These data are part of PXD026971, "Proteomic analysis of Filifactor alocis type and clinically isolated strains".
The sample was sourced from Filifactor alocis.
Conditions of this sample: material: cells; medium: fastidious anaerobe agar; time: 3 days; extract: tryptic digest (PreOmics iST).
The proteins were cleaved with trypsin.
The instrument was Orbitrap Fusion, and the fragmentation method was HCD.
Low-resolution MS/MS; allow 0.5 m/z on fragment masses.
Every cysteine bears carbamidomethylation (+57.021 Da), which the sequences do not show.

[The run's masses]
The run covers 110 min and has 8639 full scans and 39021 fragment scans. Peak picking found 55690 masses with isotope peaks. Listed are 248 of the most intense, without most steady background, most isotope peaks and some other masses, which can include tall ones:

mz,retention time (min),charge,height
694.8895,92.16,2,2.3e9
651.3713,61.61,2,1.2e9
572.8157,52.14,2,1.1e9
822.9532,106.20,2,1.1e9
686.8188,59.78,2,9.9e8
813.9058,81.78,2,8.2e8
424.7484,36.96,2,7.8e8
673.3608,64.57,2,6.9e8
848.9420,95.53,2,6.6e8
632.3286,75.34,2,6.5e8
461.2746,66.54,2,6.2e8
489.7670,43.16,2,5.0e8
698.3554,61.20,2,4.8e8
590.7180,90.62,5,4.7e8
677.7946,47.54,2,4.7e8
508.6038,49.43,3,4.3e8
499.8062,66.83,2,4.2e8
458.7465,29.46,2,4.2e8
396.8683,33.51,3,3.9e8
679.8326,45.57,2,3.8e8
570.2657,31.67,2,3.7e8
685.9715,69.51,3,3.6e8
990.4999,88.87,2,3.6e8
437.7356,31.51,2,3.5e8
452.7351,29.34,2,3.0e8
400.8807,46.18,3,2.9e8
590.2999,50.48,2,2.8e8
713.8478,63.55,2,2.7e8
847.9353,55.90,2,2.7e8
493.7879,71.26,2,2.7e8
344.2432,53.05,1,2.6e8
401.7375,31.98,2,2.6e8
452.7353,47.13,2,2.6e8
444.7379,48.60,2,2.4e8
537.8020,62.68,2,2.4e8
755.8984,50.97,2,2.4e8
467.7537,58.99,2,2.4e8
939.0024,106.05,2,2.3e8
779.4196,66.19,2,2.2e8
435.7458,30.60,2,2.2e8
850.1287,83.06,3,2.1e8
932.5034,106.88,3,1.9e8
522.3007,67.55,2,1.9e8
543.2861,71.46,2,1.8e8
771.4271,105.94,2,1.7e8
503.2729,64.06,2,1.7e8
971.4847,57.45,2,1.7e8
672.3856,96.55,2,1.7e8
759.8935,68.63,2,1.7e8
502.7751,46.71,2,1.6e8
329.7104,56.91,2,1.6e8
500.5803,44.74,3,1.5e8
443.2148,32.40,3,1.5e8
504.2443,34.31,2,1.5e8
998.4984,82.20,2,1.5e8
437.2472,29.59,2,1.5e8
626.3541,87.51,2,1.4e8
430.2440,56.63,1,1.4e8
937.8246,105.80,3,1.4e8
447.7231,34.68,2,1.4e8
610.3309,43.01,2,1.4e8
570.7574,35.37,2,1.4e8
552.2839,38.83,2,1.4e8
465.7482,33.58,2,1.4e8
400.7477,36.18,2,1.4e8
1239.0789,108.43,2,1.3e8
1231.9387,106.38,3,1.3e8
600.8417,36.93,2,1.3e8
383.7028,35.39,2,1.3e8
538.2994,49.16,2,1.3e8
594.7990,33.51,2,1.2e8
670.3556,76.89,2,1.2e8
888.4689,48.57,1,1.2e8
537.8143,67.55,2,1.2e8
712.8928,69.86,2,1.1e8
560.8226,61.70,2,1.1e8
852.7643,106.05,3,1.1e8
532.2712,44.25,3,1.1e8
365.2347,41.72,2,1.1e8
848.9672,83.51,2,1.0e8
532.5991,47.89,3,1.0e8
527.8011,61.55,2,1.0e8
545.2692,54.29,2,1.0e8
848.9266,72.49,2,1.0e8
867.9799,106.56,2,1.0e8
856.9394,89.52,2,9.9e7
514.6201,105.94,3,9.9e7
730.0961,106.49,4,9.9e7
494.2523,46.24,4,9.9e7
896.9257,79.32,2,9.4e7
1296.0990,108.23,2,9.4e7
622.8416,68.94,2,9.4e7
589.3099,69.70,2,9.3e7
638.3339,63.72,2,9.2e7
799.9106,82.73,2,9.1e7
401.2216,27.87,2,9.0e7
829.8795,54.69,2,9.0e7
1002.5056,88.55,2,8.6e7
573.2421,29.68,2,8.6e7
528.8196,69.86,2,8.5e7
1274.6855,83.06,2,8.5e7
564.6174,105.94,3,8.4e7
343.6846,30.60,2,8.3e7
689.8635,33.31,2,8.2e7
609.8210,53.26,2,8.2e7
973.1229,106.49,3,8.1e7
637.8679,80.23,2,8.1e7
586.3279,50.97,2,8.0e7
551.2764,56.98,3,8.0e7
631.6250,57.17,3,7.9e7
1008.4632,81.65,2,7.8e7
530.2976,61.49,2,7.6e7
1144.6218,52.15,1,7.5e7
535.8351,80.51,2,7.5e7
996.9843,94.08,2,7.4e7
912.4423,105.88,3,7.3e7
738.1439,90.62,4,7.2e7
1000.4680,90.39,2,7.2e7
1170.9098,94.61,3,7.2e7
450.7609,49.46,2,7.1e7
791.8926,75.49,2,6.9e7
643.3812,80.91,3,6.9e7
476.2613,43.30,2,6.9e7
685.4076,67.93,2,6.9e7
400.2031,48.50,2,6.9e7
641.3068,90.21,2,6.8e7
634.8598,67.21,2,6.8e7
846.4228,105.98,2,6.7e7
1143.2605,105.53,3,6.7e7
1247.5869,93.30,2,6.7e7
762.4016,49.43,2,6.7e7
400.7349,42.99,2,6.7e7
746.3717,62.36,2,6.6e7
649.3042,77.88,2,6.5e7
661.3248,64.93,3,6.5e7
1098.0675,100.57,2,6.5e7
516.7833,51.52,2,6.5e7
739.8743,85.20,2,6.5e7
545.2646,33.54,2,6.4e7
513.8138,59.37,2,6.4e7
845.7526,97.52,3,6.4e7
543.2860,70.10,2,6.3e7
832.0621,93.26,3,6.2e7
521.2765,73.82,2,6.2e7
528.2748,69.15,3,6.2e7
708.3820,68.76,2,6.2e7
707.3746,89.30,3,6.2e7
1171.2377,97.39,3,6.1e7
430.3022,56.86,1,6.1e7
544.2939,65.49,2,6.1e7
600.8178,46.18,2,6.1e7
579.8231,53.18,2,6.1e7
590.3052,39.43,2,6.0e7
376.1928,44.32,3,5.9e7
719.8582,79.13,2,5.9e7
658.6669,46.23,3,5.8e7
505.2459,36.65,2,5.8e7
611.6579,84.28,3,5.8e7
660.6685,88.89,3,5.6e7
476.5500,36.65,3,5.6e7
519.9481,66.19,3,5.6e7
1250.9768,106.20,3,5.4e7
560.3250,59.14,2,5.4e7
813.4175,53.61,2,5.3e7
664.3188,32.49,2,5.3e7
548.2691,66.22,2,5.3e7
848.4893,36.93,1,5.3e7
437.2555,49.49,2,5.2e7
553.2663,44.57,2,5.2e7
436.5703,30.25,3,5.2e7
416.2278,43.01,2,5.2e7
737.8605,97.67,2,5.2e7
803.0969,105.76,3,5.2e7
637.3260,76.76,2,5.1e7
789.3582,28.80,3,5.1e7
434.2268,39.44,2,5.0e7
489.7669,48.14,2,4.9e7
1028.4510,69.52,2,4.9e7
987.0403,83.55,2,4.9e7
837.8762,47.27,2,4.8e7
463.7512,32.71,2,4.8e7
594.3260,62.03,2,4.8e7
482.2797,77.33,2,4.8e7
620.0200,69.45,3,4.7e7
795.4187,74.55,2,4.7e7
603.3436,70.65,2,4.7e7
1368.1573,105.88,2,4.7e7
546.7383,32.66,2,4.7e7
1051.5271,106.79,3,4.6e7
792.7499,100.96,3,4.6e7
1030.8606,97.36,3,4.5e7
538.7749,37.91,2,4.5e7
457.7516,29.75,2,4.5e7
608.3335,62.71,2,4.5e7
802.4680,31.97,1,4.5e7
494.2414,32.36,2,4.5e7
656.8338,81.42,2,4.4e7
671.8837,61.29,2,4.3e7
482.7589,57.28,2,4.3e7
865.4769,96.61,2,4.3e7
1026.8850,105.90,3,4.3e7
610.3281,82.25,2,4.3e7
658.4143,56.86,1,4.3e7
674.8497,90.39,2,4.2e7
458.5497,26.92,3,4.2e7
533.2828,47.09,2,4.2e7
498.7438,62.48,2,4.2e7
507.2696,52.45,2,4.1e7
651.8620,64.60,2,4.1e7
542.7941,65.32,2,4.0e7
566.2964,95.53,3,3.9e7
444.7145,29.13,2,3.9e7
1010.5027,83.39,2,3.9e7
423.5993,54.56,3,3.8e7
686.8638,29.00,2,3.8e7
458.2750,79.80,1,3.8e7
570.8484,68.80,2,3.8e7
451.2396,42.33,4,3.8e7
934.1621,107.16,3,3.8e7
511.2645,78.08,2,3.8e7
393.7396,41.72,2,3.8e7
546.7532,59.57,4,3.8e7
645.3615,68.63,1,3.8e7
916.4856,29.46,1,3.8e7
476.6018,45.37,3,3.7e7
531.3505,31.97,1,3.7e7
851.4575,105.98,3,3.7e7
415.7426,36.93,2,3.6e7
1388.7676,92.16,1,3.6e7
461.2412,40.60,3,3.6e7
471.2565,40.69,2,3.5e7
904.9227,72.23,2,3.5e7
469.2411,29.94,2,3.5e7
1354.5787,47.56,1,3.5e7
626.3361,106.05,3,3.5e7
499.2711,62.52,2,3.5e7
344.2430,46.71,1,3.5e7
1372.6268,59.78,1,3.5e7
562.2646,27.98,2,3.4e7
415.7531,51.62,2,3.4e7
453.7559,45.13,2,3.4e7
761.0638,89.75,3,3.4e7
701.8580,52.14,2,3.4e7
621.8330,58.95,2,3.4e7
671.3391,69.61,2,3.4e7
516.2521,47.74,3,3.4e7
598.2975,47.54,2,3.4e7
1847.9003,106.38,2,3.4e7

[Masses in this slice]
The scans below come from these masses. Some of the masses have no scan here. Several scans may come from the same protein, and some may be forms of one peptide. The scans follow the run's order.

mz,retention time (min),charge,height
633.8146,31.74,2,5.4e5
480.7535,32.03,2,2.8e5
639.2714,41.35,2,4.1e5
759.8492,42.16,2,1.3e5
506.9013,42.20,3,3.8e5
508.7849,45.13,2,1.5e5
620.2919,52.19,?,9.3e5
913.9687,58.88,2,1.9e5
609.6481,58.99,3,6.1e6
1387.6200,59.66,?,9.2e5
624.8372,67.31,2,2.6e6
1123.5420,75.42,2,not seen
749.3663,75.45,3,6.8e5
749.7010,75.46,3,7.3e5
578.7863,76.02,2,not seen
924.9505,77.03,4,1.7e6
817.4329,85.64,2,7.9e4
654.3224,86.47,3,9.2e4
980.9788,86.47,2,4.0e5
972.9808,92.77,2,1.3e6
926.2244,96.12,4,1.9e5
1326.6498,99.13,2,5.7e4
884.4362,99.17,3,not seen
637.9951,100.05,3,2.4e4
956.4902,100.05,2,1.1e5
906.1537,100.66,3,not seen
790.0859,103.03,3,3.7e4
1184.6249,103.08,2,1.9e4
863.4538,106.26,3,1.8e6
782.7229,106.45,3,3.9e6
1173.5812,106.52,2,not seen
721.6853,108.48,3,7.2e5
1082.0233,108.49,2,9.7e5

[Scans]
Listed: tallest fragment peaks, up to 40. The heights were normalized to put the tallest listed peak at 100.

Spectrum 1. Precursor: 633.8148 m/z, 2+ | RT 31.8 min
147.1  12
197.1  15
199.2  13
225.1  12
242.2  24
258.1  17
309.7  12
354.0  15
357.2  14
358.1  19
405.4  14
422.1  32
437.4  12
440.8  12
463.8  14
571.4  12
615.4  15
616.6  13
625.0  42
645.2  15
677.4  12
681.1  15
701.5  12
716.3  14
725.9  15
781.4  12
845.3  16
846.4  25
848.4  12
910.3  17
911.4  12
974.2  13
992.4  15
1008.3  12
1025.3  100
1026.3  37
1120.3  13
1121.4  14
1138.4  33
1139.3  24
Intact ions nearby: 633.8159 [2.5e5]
ID: KLDETEEFQK
ID confidence: very high, 99%
Protein: PPIC-type PPIASE domain protein (HMPREF0389_01256, D6GT19)
Ions assigned:
mz,ion
147.1,y(1)
422.1,y(3)
781.4,y(6)
910.3,y(7)
1025.3,y(8)
1138.4,y(9)
242.2,b(2)
357.2,b(3)
716.3,b(6)
845.3,b(7)
992.4,b(8)
1120.3,b(9)
258.1,y(2)-NH3
1008.3,y(8)-NH3
1121.4,y(9)-NH3
225.1,b(2)-NH3
625.0,precursor-H2O++
911.4,y(7) M+1
1026.3,y(8) M+1
1139.3,y(9) M+1

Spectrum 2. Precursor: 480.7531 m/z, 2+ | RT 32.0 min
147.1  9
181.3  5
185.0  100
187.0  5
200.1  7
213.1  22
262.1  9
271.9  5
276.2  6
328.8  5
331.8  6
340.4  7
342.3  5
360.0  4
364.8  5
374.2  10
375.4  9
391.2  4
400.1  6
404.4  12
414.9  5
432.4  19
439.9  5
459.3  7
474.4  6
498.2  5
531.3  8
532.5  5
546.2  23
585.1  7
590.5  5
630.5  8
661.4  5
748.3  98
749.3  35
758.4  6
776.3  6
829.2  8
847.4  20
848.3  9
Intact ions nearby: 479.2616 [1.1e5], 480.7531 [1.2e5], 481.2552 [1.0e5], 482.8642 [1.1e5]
ID: LVSDNGLDK
ID confidence: very high, 99%
Protein: NlpC/P60 family protein (HMPREF0389_00362, D6GS06)
Ions assigned:
mz,ion
147.1,y(1)
262.1,y(2)
432.4,y(4)
546.2,y(5)
661.4,y(6)
748.3,y(7)
847.4,y(8)
213.1,b(2)
185.0,a(2)
749.3,y(7) M+1
848.3,y(8) M+1

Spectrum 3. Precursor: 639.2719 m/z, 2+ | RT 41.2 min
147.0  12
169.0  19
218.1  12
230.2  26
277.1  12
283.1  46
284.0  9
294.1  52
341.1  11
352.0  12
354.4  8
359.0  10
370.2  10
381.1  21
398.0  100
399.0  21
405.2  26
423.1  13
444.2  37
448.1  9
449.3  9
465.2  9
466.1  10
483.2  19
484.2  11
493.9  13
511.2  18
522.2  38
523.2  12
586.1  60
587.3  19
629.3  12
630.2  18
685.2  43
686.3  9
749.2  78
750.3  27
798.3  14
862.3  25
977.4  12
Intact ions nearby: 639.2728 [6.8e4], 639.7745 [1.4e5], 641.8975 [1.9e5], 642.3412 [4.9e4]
ID: EGNDLYYEM[Oxidation]K
ID confidence: very high, 99%
Protein: ATP synthase subunit beta (atpD, D6GTR0)
Ions assigned:
mz,ion
147.0,y(1)
294.1,y(2)
423.1,y(3)
586.1,y(4)
749.2,y(5)
862.3,y(6)
977.4,y(7)
277.1,y(2)-NH3
405.2,y(3)-H2O
169.0,b(2)-H2O
283.1,b(3)-H2O
398.0,b(4)-H2O
511.2,b(5)-H2O
630.2,precursor-H2O++
587.3,y(4) M+1
750.3,y(5) M+1

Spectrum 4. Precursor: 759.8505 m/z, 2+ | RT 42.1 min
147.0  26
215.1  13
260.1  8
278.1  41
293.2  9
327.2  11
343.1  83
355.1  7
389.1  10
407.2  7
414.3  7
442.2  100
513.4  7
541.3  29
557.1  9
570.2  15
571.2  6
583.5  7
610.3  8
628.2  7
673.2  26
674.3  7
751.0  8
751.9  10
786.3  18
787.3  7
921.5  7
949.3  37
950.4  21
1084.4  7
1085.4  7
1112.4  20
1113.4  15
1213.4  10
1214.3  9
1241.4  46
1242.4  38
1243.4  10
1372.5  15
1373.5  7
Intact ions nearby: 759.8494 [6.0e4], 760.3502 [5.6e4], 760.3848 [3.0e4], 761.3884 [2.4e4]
ID: TREGNDLYYEMK
ID confidence: very high, 99%
Protein: ATP synthase subunit beta (atpD, D6GTR0)
Ions assigned:
mz,ion
147.0,y(1)
278.1,y(2)
407.2,y(3)
570.2,y(4)
673.2,b(6)
786.3,b(7)
949.3,b(8)
1112.4,b(9)
1241.4,b(10)
1372.5,b(11)
260.1,y(2)-H2O
389.1,y(3)-H2O
541.3,b(5)-NH3
921.5,a(8)
1084.4,a(9)
571.2,y(4) M+1
674.3,b(6) M+1
787.3,b(7) M+1
950.4,b(8) M+1
1113.4,b(9) M+1
1242.4,b(10) M+1
1373.5,b(11) M+1

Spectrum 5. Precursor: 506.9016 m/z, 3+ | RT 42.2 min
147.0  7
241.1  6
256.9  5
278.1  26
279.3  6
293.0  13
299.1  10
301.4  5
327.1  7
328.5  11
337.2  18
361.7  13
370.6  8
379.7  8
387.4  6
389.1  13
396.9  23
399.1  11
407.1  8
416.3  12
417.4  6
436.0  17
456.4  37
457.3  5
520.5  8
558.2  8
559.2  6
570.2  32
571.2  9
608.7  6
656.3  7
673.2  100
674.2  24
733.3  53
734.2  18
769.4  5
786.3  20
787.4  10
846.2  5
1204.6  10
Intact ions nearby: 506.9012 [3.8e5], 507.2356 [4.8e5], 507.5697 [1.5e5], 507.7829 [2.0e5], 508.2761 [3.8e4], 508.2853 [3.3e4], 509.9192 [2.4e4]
Same neutral mass as scan 4, in a different charge state and at about the same time. Shared peaks include scan 4's b(6), b(7), y(1), y(2), y(3) and y(4).
ID: TREGNDLYYEMK
ID confidence: very high, 99%
Protein: ATP synthase subunit beta (atpD, D6GTR0)
Ions assigned:
mz,ion
147.0,y(1)
278.1,y(2)
407.1,y(3)
570.2,y(4)
733.3,y(5)
846.2,y(6)
558.2,b(5)
673.2,b(6)
337.2,b(6)++
786.3,b(7)
389.1,y(3)-H2O
241.1,b(2)-NH3
656.3,b(6)-NH3
571.2,y(4) M+1
674.2,b(6) M+1
734.2,y(5) M+1
787.4,b(7) M+1

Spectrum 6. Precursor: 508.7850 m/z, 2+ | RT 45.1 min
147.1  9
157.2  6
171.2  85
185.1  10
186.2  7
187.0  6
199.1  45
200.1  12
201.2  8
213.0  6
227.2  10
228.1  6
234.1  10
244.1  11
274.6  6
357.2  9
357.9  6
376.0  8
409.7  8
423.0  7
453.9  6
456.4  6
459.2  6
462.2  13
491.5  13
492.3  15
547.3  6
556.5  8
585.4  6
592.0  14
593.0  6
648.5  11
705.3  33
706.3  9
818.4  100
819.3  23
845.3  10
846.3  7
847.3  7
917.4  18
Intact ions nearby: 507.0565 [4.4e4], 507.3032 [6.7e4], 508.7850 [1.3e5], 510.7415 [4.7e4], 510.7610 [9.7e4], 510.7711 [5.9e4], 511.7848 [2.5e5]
ID: VVINELDSK
ID confidence: very high, 99%
Protein: NlpC/P60 family protein (HMPREF0389_00362, D6GS06)
Ions assigned:
mz,ion
147.1,y(1)
234.1,y(2)
462.2,y(4)
705.3,y(6)
818.4,y(7)
409.7,y(7)++
917.4,y(8)
459.2,y(8)++
199.1,b(2)
171.2,a(2)
706.3,y(6) M+1
819.3,y(7) M+1

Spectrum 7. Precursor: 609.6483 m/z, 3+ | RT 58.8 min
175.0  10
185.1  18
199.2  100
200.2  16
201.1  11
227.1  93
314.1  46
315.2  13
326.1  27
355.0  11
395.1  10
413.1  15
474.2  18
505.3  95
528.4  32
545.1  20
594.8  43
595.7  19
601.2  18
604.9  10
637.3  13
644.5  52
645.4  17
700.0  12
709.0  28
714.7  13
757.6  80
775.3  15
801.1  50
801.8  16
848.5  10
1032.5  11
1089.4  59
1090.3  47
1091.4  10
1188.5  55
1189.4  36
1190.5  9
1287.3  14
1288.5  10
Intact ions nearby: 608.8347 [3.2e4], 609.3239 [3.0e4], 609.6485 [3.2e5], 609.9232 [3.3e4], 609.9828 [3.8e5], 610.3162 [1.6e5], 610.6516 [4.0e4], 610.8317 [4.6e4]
ID: ILSPEVVGEEHYEVAR
ID confidence: very high, 99%
Protein: ATP synthase subunit beta (atpD, D6GTR0)
Ions assigned:
mz,ion
175.0,y(1)
474.2,y(4)
637.3,y(5)
1032.5,y(8)
1089.4,y(9)
545.1,y(9)++
1188.5,y(10)
594.8,y(10)++
644.5,y(11)++
709.0,y(12)++
757.6,y(13)++
505.3,y(13)+++
801.1,y(14)++
227.1,b(2)
314.1,b(3)
700.0,y(12)-H2O++
848.5,y(15)-H2O++
199.2,a(2)
1090.3,y(9) M+1
1189.4,y(10) M+1

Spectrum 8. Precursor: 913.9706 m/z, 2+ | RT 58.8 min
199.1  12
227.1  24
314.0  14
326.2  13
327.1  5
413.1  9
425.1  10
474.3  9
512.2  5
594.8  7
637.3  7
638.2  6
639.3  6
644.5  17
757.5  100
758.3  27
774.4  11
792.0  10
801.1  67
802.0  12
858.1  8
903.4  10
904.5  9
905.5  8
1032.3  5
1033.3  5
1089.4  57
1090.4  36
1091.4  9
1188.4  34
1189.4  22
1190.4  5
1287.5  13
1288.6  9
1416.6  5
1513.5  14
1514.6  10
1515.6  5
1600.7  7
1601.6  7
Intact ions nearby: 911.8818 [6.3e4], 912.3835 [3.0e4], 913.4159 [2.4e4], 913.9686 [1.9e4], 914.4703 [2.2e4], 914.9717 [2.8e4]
Same neutral mass as scan 7, at another charge and at about the same time. Shared peaks include that scan's y(5), y(8), y(9), y(10), y(10)++, y(11)++, y(13)++ and y(14)++.
ID: ILSPEVVGEEHYEVAR
ID confidence: very high, 99%
Protein: ATP synthase subunit beta (atpD, D6GTR0)
Ions assigned:
mz,ion
474.3,y(4)
637.3,y(5)
774.4,y(6)
903.4,y(7)
1032.3,y(8)
1089.4,y(9)
1188.4,y(10)
594.8,y(10)++
1287.5,y(11)
644.5,y(11)++
1416.6,y(12)
1513.5,y(13)
757.5,y(13)++
1600.7,y(14)
801.1,y(14)++
227.1,b(2)
314.0,b(3)
639.3,b(6)
199.1,a(2)
512.2,a(5)
1090.4,y(9) M+1
1189.4,y(10) M+1
1288.6,y(11) M+1
1514.6,y(13) M+1
1601.6,y(14) M+1

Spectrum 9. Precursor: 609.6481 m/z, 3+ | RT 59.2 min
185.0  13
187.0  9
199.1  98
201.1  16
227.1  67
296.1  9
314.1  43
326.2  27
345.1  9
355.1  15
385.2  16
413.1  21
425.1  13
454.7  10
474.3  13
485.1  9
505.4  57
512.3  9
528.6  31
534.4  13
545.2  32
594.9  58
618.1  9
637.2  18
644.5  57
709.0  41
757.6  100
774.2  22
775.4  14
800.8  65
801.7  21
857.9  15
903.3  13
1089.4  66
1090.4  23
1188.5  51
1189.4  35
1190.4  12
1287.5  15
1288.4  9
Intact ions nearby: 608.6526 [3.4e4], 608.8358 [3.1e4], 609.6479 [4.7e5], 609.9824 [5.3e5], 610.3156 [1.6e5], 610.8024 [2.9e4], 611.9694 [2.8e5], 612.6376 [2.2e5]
The same precursor as scan 7 and at about the same time. The peaks in common include scan 7's y(9)++, y(10), y(10)++, y(11)++, y(12)++, y(13)++, y(13)+++ and y(14)++.
ID: ILSPEVVGEEHYEVAR
ID confidence: very high, 99%
Protein: ATP synthase subunit beta (atpD, D6GTR0)
Ions assigned:
mz,ion
345.1,y(3)
474.3,y(4)
637.2,y(5)
774.2,y(6)
903.3,y(7)
1089.4,y(9)
545.2,y(9)++
1188.5,y(10)
594.9,y(10)++
1287.5,y(11)
644.5,y(11)++
709.0,y(12)++
757.6,y(13)++
505.4,y(13)+++
800.8,y(14)++
534.4,y(14)+++
857.9,y(15)++
227.1,b(2)
314.1,b(3)
296.1,b(3)-H2O
199.1,a(2)
512.3,a(5)
775.4,y(6) M+1
1090.4,y(9) M+1
1189.4,y(10) M+1
1288.4,y(11) M+1

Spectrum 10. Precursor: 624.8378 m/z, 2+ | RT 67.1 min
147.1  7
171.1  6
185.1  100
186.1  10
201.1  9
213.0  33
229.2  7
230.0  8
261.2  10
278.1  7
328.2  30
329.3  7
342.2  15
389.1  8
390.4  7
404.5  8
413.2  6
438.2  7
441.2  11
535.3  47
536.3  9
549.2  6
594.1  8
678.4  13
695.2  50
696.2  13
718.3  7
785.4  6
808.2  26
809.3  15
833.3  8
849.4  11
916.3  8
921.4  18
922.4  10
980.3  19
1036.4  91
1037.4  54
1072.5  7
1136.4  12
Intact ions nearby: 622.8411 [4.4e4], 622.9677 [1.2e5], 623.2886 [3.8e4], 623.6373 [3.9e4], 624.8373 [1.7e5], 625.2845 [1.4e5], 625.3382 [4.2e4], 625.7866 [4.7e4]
ID: VIDLICPYQK
ID confidence: very high, 99%
Protein: ATP synthase subunit beta (atpD, D6GTR0)
Ions assigned:
mz,ion
147.1,y(1)
438.2,y(3)
535.3,y(4)
695.2,y(5)
808.2,y(6)
404.5,y(6)++
921.4,y(7)
1036.4,y(8)
213.0,b(2)
328.2,b(3)
441.2,b(4)
185.1,a(2)
413.2,a(4)
536.3,y(4) M+1
696.2,y(5) M+1
809.3,y(6) M+1
922.4,y(7) M+1
1037.4,y(8) M+1

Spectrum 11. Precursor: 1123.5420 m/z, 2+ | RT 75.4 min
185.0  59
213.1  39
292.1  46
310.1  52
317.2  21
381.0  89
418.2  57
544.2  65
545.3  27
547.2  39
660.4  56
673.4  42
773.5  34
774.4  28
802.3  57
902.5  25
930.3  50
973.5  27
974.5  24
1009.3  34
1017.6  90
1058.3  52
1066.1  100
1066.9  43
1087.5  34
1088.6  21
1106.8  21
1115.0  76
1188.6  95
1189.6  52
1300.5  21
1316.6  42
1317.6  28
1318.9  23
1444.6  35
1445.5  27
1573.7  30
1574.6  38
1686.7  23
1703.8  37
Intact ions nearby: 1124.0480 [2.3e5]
ID: DPPAYEEQQTNAEILETGIK
ID confidence: very high, 99%
Protein: ATP synthase subunit beta (atpD, D6GTR0)
Ions assigned:
mz,ion
317.2,y(3)
418.2,y(4)
547.2,y(5)
660.4,y(6)
773.5,y(7)
902.5,y(8)
973.5,y(9)
1087.5,y(10)
1188.6,y(11)
1316.6,y(12)
1444.6,y(13)
1573.7,y(14)
1017.6,y(18)++
1066.1,y(19)++
213.1,b(2)
310.1,b(3)
381.0,b(4)
544.2,b(5)
673.4,b(6)
802.3,b(7)
930.3,b(8)
1058.3,b(9)
292.1,b(3)-H2O
185.0,a(2)
545.3,b(5) M+1
1088.6,y(10) M+1
1189.6,y(11) M+1
1317.6,y(12) M+1
1445.5,y(13) M+1

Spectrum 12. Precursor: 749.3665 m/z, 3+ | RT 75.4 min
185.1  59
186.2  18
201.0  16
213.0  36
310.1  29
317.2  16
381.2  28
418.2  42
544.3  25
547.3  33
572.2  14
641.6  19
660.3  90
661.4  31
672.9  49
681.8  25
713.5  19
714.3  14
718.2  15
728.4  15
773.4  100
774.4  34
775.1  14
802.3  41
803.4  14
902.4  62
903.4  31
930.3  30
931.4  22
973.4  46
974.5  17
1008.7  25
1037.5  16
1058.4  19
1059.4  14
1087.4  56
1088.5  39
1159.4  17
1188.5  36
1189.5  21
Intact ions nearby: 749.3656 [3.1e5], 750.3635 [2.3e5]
The same neutral mass as scan 11, at another charge and at about the same time. Shared peaks include that scan's y(4), y(5), y(6), y(7), y(8), y(9), y(10) and y(11).
ID: DPPAYEEQQTNAEILETGIK
ID confidence: very high, 99%
Protein: ATP synthase subunit beta (atpD, D6GTR0)
Ions assigned:
mz,ion
317.2,y(3)
418.2,y(4)
547.3,y(5)
660.3,y(6)
773.4,y(7)
902.4,y(8)
973.4,y(9)
1087.4,y(10)
1188.5,y(11)
213.0,b(2)
310.1,b(3)
381.2,b(4)
802.3,b(7)
930.3,b(8)
1058.4,b(9)
1159.4,b(10)
672.9,b(12)++
728.4,b(13)-H2O++
185.1,a(2)
544.3,b(5) or y(10)++
661.4,y(6) M+1
774.4,y(7) M+1
803.4,b(7) M+1
903.4,y(8) M+1
931.4,b(8) M+1
974.5,y(9) M+1
1059.4,b(9) M+1
1088.5,y(10) M+1
1189.5,y(11) M+1

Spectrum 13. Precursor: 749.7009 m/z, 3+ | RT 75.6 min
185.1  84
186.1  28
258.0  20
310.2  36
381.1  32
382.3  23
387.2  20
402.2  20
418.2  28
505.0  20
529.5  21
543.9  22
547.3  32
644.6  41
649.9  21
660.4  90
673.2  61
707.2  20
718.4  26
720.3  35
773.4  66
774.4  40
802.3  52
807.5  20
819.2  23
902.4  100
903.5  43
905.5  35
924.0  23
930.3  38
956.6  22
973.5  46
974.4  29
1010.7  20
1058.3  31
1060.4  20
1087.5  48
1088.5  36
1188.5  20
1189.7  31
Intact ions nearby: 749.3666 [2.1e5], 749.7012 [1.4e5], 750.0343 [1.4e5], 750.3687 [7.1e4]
ID: DPPAYEEQQTNAEILETGIK picked at isotope +1
ID confidence: very high, 98%
Protein: ATP synthase subunit beta (atpD, D6GTR0)
Ions assigned:
mz,ion
418.2,y(4)
547.3,y(5)
660.4,y(6)
773.4,y(7)
387.2,y(7)++
902.4,y(8)
973.5,y(9)
1087.5,y(10)
1188.5,y(11)
310.2,b(3)
381.1,b(4)
673.2,b(6)
802.3,b(7)
930.3,b(8)
1058.3,b(9)
649.9,y(12)-H2O++
956.6,b(17)-H2O++
185.1,a(2)
774.4,y(7) M+1
903.5,y(8) M+1
974.4,y(9) M+1
1088.5,y(10) M+1

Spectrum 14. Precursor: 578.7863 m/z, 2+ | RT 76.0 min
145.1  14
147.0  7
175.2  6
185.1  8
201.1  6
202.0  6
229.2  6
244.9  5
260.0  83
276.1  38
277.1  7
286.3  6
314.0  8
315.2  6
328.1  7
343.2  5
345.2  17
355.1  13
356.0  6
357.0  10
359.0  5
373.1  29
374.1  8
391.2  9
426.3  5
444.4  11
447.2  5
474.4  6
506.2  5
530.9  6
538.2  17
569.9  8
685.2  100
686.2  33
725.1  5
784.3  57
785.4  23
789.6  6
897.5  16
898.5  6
ID: SGDLVFFDTR
ID confidence: very high, 99%
Protein: NlpC/P60 family protein (HMPREF0389_00362, D6GS06)
Ions assigned:
mz,ion
175.2,y(1)
276.1,y(2)
391.2,y(3)
538.2,y(4)
685.2,y(5)
343.2,y(5)++
784.3,y(6)
897.5,y(7)
145.1,b(2)
260.0,b(3)
373.1,b(4)
355.1,b(4)-H2O
345.2,a(4)
569.9,precursor-H2O++
686.2,y(5) M+1
785.4,y(6) M+1
898.5,y(7) M+1

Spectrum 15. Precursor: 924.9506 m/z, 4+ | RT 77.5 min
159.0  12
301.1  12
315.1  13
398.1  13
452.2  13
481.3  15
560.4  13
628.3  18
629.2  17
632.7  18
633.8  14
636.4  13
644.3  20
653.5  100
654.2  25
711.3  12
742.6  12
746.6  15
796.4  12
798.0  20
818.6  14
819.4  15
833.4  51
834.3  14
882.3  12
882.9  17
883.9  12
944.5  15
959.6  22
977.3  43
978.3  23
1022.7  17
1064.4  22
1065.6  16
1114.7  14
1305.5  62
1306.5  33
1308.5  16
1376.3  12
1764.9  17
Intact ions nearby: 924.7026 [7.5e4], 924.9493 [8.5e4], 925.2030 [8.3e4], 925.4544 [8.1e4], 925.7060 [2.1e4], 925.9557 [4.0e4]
ID: unassigned

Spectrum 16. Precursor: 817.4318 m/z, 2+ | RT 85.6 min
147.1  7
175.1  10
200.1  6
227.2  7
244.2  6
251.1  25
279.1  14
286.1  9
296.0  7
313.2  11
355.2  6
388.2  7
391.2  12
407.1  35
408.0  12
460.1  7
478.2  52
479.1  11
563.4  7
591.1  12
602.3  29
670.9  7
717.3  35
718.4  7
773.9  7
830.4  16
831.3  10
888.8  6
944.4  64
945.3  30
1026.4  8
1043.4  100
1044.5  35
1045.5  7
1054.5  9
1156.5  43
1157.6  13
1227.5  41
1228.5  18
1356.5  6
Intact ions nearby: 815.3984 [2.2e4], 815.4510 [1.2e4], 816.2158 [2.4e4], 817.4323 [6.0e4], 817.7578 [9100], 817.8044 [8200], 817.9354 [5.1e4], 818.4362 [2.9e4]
ID: DYQAIVNIDTLNVR
ID confidence: very high, 99%
Protein: NlpC/P60 family protein (HMPREF0389_00362, D6GS06)
Ions assigned:
mz,ion
175.1,y(1)
388.2,y(3)
602.3,y(5)
717.3,y(6)
830.4,y(7)
944.4,y(8)
1043.4,y(9)
1156.5,y(10)
1227.5,y(11)
279.1,b(2)
407.1,b(3)
478.2,b(4)
591.1,b(5)
1026.4,y(9)-NH3
460.1,b(4)-H2O
251.1,a(2)
563.4,a(5)
408.0,b(3) M+1
479.1,b(4) M+1
718.4,y(6) M+1
831.3,y(7) M+1
945.3,y(8) M+1
1044.5,y(9) M+1
1157.6,y(10) M+1

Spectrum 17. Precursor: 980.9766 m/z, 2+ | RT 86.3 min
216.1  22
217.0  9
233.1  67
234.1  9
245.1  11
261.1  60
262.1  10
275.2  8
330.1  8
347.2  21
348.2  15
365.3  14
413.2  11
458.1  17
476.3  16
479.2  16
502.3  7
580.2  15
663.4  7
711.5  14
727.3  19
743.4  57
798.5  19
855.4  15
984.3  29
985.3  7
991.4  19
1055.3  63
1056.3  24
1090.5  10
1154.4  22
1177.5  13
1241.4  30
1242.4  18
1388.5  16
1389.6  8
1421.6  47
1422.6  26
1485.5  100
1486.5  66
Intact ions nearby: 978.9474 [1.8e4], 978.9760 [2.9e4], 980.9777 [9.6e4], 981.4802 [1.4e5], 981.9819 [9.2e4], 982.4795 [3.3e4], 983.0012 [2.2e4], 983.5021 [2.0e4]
ID: FLSQPFSVAEQFTGM[Oxidation]AGK
ID confidence: very high, 99%
Protein: ATP synthase subunit beta (atpD, D6GTR0)
Ions assigned:
mz,ion
275.2,y(3)
479.2,y(5)
580.2,y(6)
727.3,y(7)
855.4,y(8)
984.3,y(9)
1055.3,y(10)
1154.4,y(11)
1241.4,y(12)
1388.5,y(13)
1485.5,y(14)
743.4,y(14)++
261.1,b(2)
476.3,b(4)
798.5,y(15)-H2O++
330.1,b(3)-H2O
458.1,b(4)-H2O
233.1,a(2)
985.3,y(9) M+1
1056.3,y(10) M+1
1242.4,y(12) M+1
1389.6,y(13) M+1
1486.5,y(14) M+1

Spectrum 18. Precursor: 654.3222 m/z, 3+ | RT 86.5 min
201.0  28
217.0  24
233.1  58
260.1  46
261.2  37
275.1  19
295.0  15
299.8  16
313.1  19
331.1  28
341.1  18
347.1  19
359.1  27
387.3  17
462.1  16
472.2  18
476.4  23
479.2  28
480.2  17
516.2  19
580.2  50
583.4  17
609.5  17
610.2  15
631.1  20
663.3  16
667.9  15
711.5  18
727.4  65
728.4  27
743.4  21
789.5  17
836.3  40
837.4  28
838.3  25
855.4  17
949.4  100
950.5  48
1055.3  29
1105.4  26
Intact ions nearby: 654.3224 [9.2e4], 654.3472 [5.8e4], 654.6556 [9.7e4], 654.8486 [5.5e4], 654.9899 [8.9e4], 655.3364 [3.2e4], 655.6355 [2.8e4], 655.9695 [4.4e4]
Same neutral mass as scan 17, at another charge and at about the same time. The peaks in common include scan 17's b(4), y(3), y(5), y(6), y(7), y(8), y(10) and y(14)++.
ID: FLSQPFSVAEQFTGM[Oxidation]AGK
ID confidence: high, 90%
Protein: ATP synthase subunit beta (atpD, D6GTR0)
Ions assigned:
mz,ion
275.1,y(3)
479.2,y(5)
580.2,y(6)
727.4,y(7)
855.4,y(8)
1055.3,y(10)
743.4,y(14)++
476.4,b(4)
462.1,y(5)-NH3
789.5,b(7)-H2O
233.1,a(2)
728.4,y(7) M+1

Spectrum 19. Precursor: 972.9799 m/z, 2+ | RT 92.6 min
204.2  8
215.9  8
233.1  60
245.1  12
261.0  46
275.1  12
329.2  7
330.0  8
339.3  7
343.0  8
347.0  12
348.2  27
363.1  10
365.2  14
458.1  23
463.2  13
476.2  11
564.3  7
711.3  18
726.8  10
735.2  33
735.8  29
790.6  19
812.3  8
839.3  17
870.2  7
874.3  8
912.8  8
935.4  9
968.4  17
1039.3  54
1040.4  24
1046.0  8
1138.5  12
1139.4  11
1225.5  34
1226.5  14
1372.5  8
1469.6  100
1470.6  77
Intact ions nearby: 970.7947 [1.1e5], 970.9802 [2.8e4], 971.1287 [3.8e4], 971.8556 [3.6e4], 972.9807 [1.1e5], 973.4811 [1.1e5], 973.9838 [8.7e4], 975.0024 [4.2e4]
Against scan 17, the neutral mass is about 15.99 Da lighter. Recurring here: that scan's b(2), b(4) and y(3). Shifted by that mass: scan 17's y(5) to 463.2, y(6) to 564.3, y(7) to 711.3, y(8) to 839.3, y(9) to 968.4.
ID: FLSQPFSVAEQFTGMAGK
ID confidence: very high, 99%
Protein: ATP synthase subunit beta (atpD, D6GTR0)
Ions assigned:
mz,ion
204.2,y(2)
275.1,y(3)
463.2,y(5)
564.3,y(6)
711.3,y(7)
839.3,y(8)
968.4,y(9)
1039.3,y(10)
1138.5,y(11)
1225.5,y(12)
1372.5,y(13)
1469.6,y(14)
735.2,y(14)++
261.0,b(2)
348.2,b(3)
476.2,b(4)
330.0,b(3)-H2O
458.1,b(4)-H2O
233.1,a(2)
1040.4,y(10) M+1
1226.5,y(12) M+1
1470.6,y(14) M+1

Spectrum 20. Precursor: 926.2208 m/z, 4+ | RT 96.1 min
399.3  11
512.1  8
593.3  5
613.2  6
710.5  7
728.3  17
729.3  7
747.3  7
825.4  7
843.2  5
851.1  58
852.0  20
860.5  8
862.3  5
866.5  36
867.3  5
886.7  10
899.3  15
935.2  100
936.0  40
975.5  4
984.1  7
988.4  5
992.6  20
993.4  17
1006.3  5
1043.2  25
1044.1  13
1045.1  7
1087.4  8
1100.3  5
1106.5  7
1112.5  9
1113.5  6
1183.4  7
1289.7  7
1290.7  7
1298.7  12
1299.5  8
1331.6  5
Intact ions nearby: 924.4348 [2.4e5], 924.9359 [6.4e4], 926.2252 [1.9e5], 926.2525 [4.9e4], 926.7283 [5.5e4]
ID: GSITSVQAVYVPADDLTDPAPATTFAHLDATTVLSR picked at isotope +1
ID confidence: low, 60%
Runners-up: GSITSVQ[Deamidated]AVYVPADDLTDPAPATTFAHLDATTVLSR, very low, 20%
The extra dalton could be deamidation or an isotope peak.
Protein: ATP synthase subunit beta (atpD, D6GTR0), if the peptide is right
Ions assigned, taking the likeliest candidate:
mz,ion
747.3,y(7)
862.3,y(8)
975.5,y(9)
1112.5,y(10)
851.1,y(16)++
886.7,y(17)++
935.2,y(18)++
992.6,y(19)++
1043.2,y(20)++
1298.7,y(25)++
866.5,y(25)+++
899.3,y(26)+++
1289.7,y(25)-H2O++
825.4,b(9)-H2O
1113.5,y(10) M+1

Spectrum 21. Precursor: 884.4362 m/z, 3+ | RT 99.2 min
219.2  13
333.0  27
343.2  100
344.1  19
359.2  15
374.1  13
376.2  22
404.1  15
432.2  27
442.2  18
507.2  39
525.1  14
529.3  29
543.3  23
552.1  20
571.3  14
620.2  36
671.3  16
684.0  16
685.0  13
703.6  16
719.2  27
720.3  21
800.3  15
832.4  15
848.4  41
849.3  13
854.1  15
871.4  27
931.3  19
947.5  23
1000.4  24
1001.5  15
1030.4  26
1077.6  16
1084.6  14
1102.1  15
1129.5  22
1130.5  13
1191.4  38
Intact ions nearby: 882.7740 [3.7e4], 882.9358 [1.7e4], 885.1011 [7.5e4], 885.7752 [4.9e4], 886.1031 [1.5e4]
ID: GQM[Oxidation]VPEFESVAFALEENEVSVPVK
ID confidence: high, 90%
Protein: PPIC-type PPIASE domain protein (HMPREF0389_01256, D6GT19)
Ions assigned:
mz,ion
343.2,y(3)
442.2,y(4)
529.3,y(5)
871.4,y(8)
1000.4,y(9)
1129.5,y(10)
333.0,b(3)
432.2,b(4)
1191.4,b(11)
404.1,a(4)
1001.5,y(9) M+1
1130.5,y(10) M+1

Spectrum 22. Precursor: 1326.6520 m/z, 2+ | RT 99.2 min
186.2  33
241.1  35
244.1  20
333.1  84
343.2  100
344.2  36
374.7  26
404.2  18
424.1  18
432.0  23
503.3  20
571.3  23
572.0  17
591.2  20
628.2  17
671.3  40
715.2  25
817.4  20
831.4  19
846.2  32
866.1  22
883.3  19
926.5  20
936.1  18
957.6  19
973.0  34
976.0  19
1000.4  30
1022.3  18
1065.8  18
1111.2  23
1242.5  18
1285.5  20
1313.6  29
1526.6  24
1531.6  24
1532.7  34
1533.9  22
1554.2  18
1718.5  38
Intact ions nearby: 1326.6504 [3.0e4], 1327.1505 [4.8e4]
ID: GQM[Oxidation]VPEFESVAFALEENEVSVPVK picked at isotope +1
ID confidence: high, 90%
Protein: PPIC-type PPIASE domain protein (HMPREF0389_01256, D6GT19)
Ions assigned:
mz,ion
343.2,y(3)
628.2,y(6)
1000.4,y(9)
1242.5,y(11)
1313.6,y(12)
1531.6,y(14)
186.2,b(2)
333.1,b(3)
432.0,b(4)
424.1,y(4)-H2O
404.2,a(4)

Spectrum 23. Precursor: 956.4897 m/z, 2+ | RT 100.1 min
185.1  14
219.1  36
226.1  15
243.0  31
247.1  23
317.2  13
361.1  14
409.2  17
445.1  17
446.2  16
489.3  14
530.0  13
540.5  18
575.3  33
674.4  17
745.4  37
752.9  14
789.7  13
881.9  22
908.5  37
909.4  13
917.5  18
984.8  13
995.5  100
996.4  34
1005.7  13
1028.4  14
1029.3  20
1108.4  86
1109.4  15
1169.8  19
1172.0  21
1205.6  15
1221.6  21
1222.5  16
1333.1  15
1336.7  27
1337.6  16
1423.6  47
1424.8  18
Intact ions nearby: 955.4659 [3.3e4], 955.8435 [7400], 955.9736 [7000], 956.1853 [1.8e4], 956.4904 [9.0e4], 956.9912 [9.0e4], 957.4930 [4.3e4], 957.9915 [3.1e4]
ID: FVNQSDLLSYAVEELGK
ID confidence: very high, 99%
Protein: NlpC/P60 family protein (HMPREF0389_00362, D6GS06)
Ions assigned:
mz,ion
317.2,y(3)
446.2,y(4)
575.3,y(5)
674.4,y(6)
745.4,y(7)
908.5,y(8)
995.5,y(9)
1108.4,y(10)
1221.6,y(11)
1336.7,y(12)
1423.6,y(13)
247.1,b(2)
361.1,b(3)
489.3,b(4)
917.5,b(8)
219.1,a(2)
909.4,y(8) M+1
996.4,y(9) M+1
1109.4,y(10) M+1
1222.5,y(11) M+1
1424.8,y(13) M+1

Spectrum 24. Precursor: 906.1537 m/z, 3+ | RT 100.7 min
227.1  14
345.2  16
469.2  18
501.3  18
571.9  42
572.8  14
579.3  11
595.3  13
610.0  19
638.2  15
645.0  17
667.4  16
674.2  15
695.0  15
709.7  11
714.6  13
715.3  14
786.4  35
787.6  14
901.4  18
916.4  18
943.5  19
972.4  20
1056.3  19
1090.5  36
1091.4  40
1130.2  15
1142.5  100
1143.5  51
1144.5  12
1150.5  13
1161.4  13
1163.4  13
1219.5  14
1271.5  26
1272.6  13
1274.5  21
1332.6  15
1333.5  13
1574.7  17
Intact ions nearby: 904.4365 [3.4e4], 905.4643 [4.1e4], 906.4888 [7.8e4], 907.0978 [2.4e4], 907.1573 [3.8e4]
ID: KYPQQQIAFDLIEPEIEATLLEK
ID confidence: high, 90%
Protein: PPIC-type PPIASE domain protein (HMPREF0389_01256, D6GT19)
Ions assigned:
mz,ion
674.2,y(6)
916.4,y(8)
1142.5,y(10)
571.9,y(10)++
1271.5,y(11)
972.4,y(17)++
1219.5,b(10)
1332.6,b(11)
1574.7,b(13)
901.4,b(15)++
1091.4,y(19)-H2O++
714.6,b(12)-H2O++
1143.5,y(10) M+1
1272.6,y(11) M+1
1333.5,b(11) M+1

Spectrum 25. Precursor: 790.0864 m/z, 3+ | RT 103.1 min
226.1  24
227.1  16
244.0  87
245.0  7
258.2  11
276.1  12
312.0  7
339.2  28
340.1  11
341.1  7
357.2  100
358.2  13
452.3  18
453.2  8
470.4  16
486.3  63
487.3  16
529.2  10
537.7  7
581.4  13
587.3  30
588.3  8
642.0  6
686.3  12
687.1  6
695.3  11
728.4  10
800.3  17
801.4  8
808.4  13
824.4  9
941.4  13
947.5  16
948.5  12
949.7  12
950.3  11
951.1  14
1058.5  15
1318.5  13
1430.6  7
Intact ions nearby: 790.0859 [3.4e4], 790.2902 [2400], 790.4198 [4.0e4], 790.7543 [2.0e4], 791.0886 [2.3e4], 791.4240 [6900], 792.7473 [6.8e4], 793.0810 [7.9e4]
ID: DQLLPQILENEQFNVTPLEK
ID confidence: very high, 99%
Protein: CBS domain protein (HMPREF0389_01521, D6GTT2)
Ions assigned:
mz,ion
276.1,y(2)
486.3,y(4)
587.3,y(5)
686.3,y(6)
800.3,y(7)
947.5,y(8)
1318.5,y(11)
950.3,y(16)++
244.0,b(2)
357.2,b(3)
695.3,b(6)
808.4,b(7)
258.2,y(2)-H2O
1058.5,y(9)-NH3
1430.6,y(12)-NH3
226.1,b(2)-H2O
358.2,b(3) M+1
487.3,y(4) M+1
588.3,y(5) M+1
801.4,y(7) M+1

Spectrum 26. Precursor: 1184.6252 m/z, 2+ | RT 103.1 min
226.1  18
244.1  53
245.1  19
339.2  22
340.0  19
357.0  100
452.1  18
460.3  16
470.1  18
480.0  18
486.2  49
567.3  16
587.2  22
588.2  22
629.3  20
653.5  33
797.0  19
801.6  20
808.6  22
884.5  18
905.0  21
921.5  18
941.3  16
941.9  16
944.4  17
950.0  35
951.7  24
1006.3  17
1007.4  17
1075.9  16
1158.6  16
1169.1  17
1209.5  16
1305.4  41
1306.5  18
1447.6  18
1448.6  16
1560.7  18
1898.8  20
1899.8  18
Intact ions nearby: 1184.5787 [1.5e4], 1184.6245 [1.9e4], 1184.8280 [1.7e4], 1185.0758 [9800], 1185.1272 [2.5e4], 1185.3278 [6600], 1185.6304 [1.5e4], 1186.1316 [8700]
Same neutral mass as scan 25, in a different charge state and at about the same time. Shared peaks include scan 25's b(2), b(3), y(4), y(5) and y(16)++.
ID: DQLLPQILENEQFNVTPLEK
ID confidence: high, 90%
Protein: CBS domain protein (HMPREF0389_01521, D6GTT2)
Ions assigned:
mz,ion
486.2,y(4)
587.2,y(5)
1447.6,y(12)
1560.7,y(13)
1898.8,y(16)
950.0,y(16)++
1006.3,y(17)++
244.1,b(2)
357.0,b(3)
470.1,b(4)
567.3,b(5)
921.5,b(8)
226.1,b(2)-H2O
452.1,b(4)-H2O
1448.6,y(12) M+1
1899.8,y(16) M+1

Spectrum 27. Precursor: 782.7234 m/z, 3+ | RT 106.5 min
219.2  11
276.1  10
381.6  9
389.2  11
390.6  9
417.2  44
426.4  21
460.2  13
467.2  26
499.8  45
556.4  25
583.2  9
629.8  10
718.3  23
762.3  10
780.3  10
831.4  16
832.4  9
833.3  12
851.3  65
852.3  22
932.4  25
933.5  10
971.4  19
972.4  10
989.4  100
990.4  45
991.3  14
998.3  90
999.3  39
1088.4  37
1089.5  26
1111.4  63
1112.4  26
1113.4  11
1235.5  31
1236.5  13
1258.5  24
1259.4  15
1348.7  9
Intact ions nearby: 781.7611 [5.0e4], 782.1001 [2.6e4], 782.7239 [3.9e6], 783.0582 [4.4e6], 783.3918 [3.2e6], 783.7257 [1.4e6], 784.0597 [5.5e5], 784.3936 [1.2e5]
ID: HDDVPESAFLFVGTIEEAIEK
ID confidence: very high, 99%
Protein: ATP synthase subunit beta (atpD, D6GTR0)
Ions assigned:
mz,ion
276.1,y(2)
389.2,y(3)
460.2,y(4)
718.3,y(6)
831.4,y(7)
932.4,y(8)
989.4,y(9)
1088.4,y(10)
1235.5,y(11)
1348.7,y(12)
780.3,b(7)
390.6,b(7)++
851.3,b(8)
426.4,b(8)++
998.3,b(9)
499.8,b(9)++
1111.4,b(10)
556.4,b(10)++
1258.5,b(11)
629.8,b(11)++
971.4,y(9)-H2O
762.3,b(7)-H2O
833.3,b(8)-H2O
467.2,b(4) or y(8)++
832.4,y(7) M+1
852.3,b(8) M+1
933.5,y(8) M+1
990.4,y(9) M+1
999.3,b(9) M+1
1089.5,y(10) M+1
1112.4,b(10) M+1
1236.5,y(11) M+1
1259.4,b(11) M+1

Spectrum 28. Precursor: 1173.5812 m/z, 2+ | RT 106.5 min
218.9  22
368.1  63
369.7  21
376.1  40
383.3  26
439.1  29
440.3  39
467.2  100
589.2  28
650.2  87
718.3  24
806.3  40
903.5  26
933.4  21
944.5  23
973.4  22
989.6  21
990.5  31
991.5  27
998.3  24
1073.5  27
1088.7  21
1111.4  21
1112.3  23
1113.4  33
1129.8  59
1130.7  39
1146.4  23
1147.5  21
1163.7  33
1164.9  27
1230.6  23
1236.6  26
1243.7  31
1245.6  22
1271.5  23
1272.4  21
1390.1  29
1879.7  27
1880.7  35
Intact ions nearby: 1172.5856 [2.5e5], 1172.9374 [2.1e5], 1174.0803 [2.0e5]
Same neutral mass as scan 27, in a different charge state and at about the same time. The peaks in common include that scan's b(9), b(10), y(6), y(9) and y(10).
ID: HDDVPESAFLFVGTIEEAIEK
ID confidence: high, 90%
Protein: ATP synthase subunit beta (atpD, D6GTR0)
Ions assigned:
mz,ion
589.2,y(5)
718.3,y(6)
989.6,y(9)
1088.7,y(10)
1879.7,y(17)
990.5,y(18)++
368.1,b(3)
467.2,b(4)
998.3,b(9)
1111.4,b(10)
439.1,a(4)
1230.6,a(11)
1880.7,y(17) M+1

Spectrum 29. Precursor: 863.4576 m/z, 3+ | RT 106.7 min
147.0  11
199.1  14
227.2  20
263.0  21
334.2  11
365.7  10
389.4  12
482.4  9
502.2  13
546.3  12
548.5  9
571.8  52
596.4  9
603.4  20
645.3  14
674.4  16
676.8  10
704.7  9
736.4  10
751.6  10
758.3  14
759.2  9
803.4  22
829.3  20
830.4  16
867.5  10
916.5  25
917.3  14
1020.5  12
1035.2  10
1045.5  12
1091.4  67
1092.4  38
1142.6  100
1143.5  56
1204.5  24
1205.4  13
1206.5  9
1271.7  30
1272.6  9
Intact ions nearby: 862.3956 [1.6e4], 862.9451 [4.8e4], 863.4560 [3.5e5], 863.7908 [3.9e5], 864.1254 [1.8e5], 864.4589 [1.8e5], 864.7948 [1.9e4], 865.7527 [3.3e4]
Compared with scan 24, this peptide measures about 128.09 Da lighter. Recurring here: that scan's y(6), y(8), y(10), y(10)++ and y(11). Shifted by that mass: scan 24's b(10) to 1091.4 (b(9) here), b(11) to 1204.5 (b(10) here).
ID: YPQQQIAFDLIEPEIEATLLEK
ID confidence: very high, 99%
Protein: PPIC-type PPIASE domain protein (HMPREF0389_01256, D6GT19)
Ions assigned:
mz,ion
147.0,y(1)
502.2,y(4)
603.4,y(5)
674.4,y(6)
803.4,y(7)
916.5,y(8)
1045.5,y(9)
1142.6,y(10)
571.8,y(10)++
1271.7,y(11)
645.3,b(5)
758.3,b(6)
829.3,b(7)
1091.4,b(9)
546.3,b(9)++
1204.5,b(10)
1035.2,b(18)-H2O++
389.4,y(3) or b(3)
1092.4,b(9) M+1
1143.5,y(10) M+1
1205.4,b(10) M+1
1272.6,y(11) M+1

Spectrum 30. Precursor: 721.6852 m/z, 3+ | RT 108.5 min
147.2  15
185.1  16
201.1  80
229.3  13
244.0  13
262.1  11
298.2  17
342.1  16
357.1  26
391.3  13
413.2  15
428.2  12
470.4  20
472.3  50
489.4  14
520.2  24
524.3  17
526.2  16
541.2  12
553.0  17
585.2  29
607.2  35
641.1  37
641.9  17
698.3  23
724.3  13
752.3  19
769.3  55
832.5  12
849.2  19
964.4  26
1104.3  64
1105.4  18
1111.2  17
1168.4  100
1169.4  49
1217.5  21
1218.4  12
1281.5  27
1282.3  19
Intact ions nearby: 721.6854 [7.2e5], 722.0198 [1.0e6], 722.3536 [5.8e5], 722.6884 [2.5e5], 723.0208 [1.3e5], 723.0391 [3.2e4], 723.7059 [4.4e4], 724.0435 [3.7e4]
ID: DLQDIIAILGM[Oxidation]DELSEEDK
ID confidence: very high, 99%
Protein: ATP synthase subunit beta (atpD, D6GTR0)
Ions assigned:
mz,ion
147.2,y(1)
262.1,y(2)
391.3,y(3)
520.2,y(4)
607.2,y(5)
849.2,y(7)
964.4,y(8)
1111.2,y(9)
1168.4,y(10)
1281.5,y(11)
641.1,y(11)++
357.1,b(3)
472.3,b(4)
585.2,b(5)
698.3,b(6)
769.3,b(7)
244.0,y(2)-H2O
724.3,y(13)-H2O++
752.3,b(7)-NH3
489.4,b(9)-H2O++
201.1,a(2)
1169.4,y(10) M+1
1282.3,y(11) M+1

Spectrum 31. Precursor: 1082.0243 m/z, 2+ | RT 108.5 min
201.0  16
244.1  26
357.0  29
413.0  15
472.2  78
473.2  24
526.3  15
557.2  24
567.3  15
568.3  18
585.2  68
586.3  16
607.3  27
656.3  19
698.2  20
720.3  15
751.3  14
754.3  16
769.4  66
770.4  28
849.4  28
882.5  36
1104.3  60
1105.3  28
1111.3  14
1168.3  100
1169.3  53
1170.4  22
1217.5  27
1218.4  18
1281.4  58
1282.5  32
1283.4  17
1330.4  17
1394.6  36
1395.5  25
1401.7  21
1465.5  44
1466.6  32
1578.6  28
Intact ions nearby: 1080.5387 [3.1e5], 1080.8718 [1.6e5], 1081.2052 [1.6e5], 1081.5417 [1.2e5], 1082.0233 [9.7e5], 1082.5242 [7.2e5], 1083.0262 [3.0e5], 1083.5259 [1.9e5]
The same neutral mass as scan 30, in a different charge state and at about the same time. Recurring here: scan 30's b(5), b(6), b(7), y(5), y(7), y(9), y(10) and y(11).
ID: DLQDIIAILGM[Oxidation]DELSEEDK
ID confidence: very high, 99%
Protein: ATP synthase subunit beta (atpD, D6GTR0)
Ions assigned:
mz,ion
607.3,y(5)
720.3,y(6)
849.4,y(7)
1111.3,y(9)
1168.3,y(10)
1281.4,y(11)
1394.6,y(12)
1465.5,y(13)
1578.6,y(14)
357.0,b(3)
472.2,b(4)
585.2,b(5)
698.2,b(6)
769.4,b(7)
882.5,b(8)
244.1,y(2)-H2O
567.3,b(5)-H2O
568.3,b(5)-NH3
751.3,b(7)-H2O
201.0,a(2)
557.2,a(5)
473.2,b(4) M+1
586.3,b(5) M+1
770.4,b(7) M+1
1169.3,y(10) M+1
1282.5,y(11) M+1
1395.5,y(12) M+1
1466.6,y(13) M+1

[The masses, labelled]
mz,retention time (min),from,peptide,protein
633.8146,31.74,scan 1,KLDETEEFQK,PPIC-type PPIASE domain protein (D6GT19)
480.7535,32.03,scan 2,LVSDNGLDK,NlpC/P60 family protein (D6GS06)
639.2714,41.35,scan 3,EGNDLYYEM[Oxidation]K,atpD
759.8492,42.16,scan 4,TREGNDLYYEMK,atpD
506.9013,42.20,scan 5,TREGNDLYYEMK,atpD
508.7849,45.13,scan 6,VVINELDSK,NlpC/P60 family protein (D6GS06)
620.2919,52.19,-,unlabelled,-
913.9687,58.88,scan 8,ILSPEVVGEEHYEVAR,atpD
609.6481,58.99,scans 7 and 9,ILSPEVVGEEHYEVAR,atpD
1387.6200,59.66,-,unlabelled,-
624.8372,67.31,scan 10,VIDLICPYQK,atpD
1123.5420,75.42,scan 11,DPPAYEEQQTNAEILETGIK,atpD
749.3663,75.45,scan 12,DPPAYEEQQTNAEILETGIK,atpD
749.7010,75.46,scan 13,DPPAYEEQQTNAEILETGIK picked at isotope +1,atpD
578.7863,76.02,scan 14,SGDLVFFDTR,NlpC/P60 family protein (D6GS06)
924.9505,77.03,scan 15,unlabelled,-
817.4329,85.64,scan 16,DYQAIVNIDTLNVR,NlpC/P60 family protein (D6GS06)
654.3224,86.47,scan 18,FLSQPFSVAEQFTGM[Oxidation]AGK,atpD
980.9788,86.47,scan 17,FLSQPFSVAEQFTGM[Oxidation]AGK,atpD
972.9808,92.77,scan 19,FLSQPFSVAEQFTGMAGK,atpD
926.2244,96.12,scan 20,GSITSVQAVYVPADDLTDPAPATTFAHLDATTVLSR picked at isotope +1 (uncertain),"atpD, if the peptide is right"
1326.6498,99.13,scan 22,GQM[Oxidation]VPEFESVAFALEENEVSVPVK picked at isotope +1,PPIC-type PPIASE domain protein (D6GT19)
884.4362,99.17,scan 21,GQM[Oxidation]VPEFESVAFALEENEVSVPVK,PPIC-type PPIASE domain protein (D6GT19)
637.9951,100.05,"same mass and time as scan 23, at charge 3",FVNQSDLLSYAVEELGK,NlpC/P60 family protein (D6GS06)
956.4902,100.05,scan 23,FVNQSDLLSYAVEELGK,NlpC/P60 family protein (D6GS06)
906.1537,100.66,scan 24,KYPQQQIAFDLIEPEIEATLLEK,PPIC-type PPIASE domain protein (D6GT19)
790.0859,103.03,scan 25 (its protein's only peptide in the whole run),DQLLPQILENEQFNVTPLEK,CBS domain protein (D6GTT2) (rests on one peptide)
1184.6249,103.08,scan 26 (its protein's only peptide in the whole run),DQLLPQILENEQFNVTPLEK,CBS domain protein (D6GTT2) (rests on one peptide)
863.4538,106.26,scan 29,YPQQQIAFDLIEPEIEATLLEK,PPIC-type PPIASE domain protein (D6GT19)
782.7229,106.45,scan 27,HDDVPESAFLFVGTIEEAIEK,atpD
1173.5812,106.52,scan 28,HDDVPESAFLFVGTIEEAIEK,atpD
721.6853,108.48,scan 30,DLQDIIAILGM[Oxidation]DELSEEDK,atpD
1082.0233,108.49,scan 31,DLQDIIAILGM[Oxidation]DELSEEDK,atpD

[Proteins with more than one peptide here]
- Scans 1, 21, 22, 24 and 29: 4 peptides of PPIC-type PPIASE domain protein (HMPREF0389_01256, D6GT19). These scans cover residues 60-69, 166-189 and 202-224 of its 247 residues.
- Scans 2, 6, 14, 16 and 23: 5 peptides of NlpC/P60 family protein (HMPREF0389_00362, D6GS06). These scans cover residues 6-19, 253-278, 328-337 and 410-418 of its 431 residues.
- Scans 3, 4, 5, 7, 8, 9, 10, 11, 12, 13, 17, 18, 19, 27, 28, 30 and 31: 8 peptides of ATP synthase subunit beta (atpD, D6GTR0). These scans cover residues 116-145, 187-198, 348-363, 374-392, 404-421 and 440-460 of its 465 residues. Scan 20 may belong here too.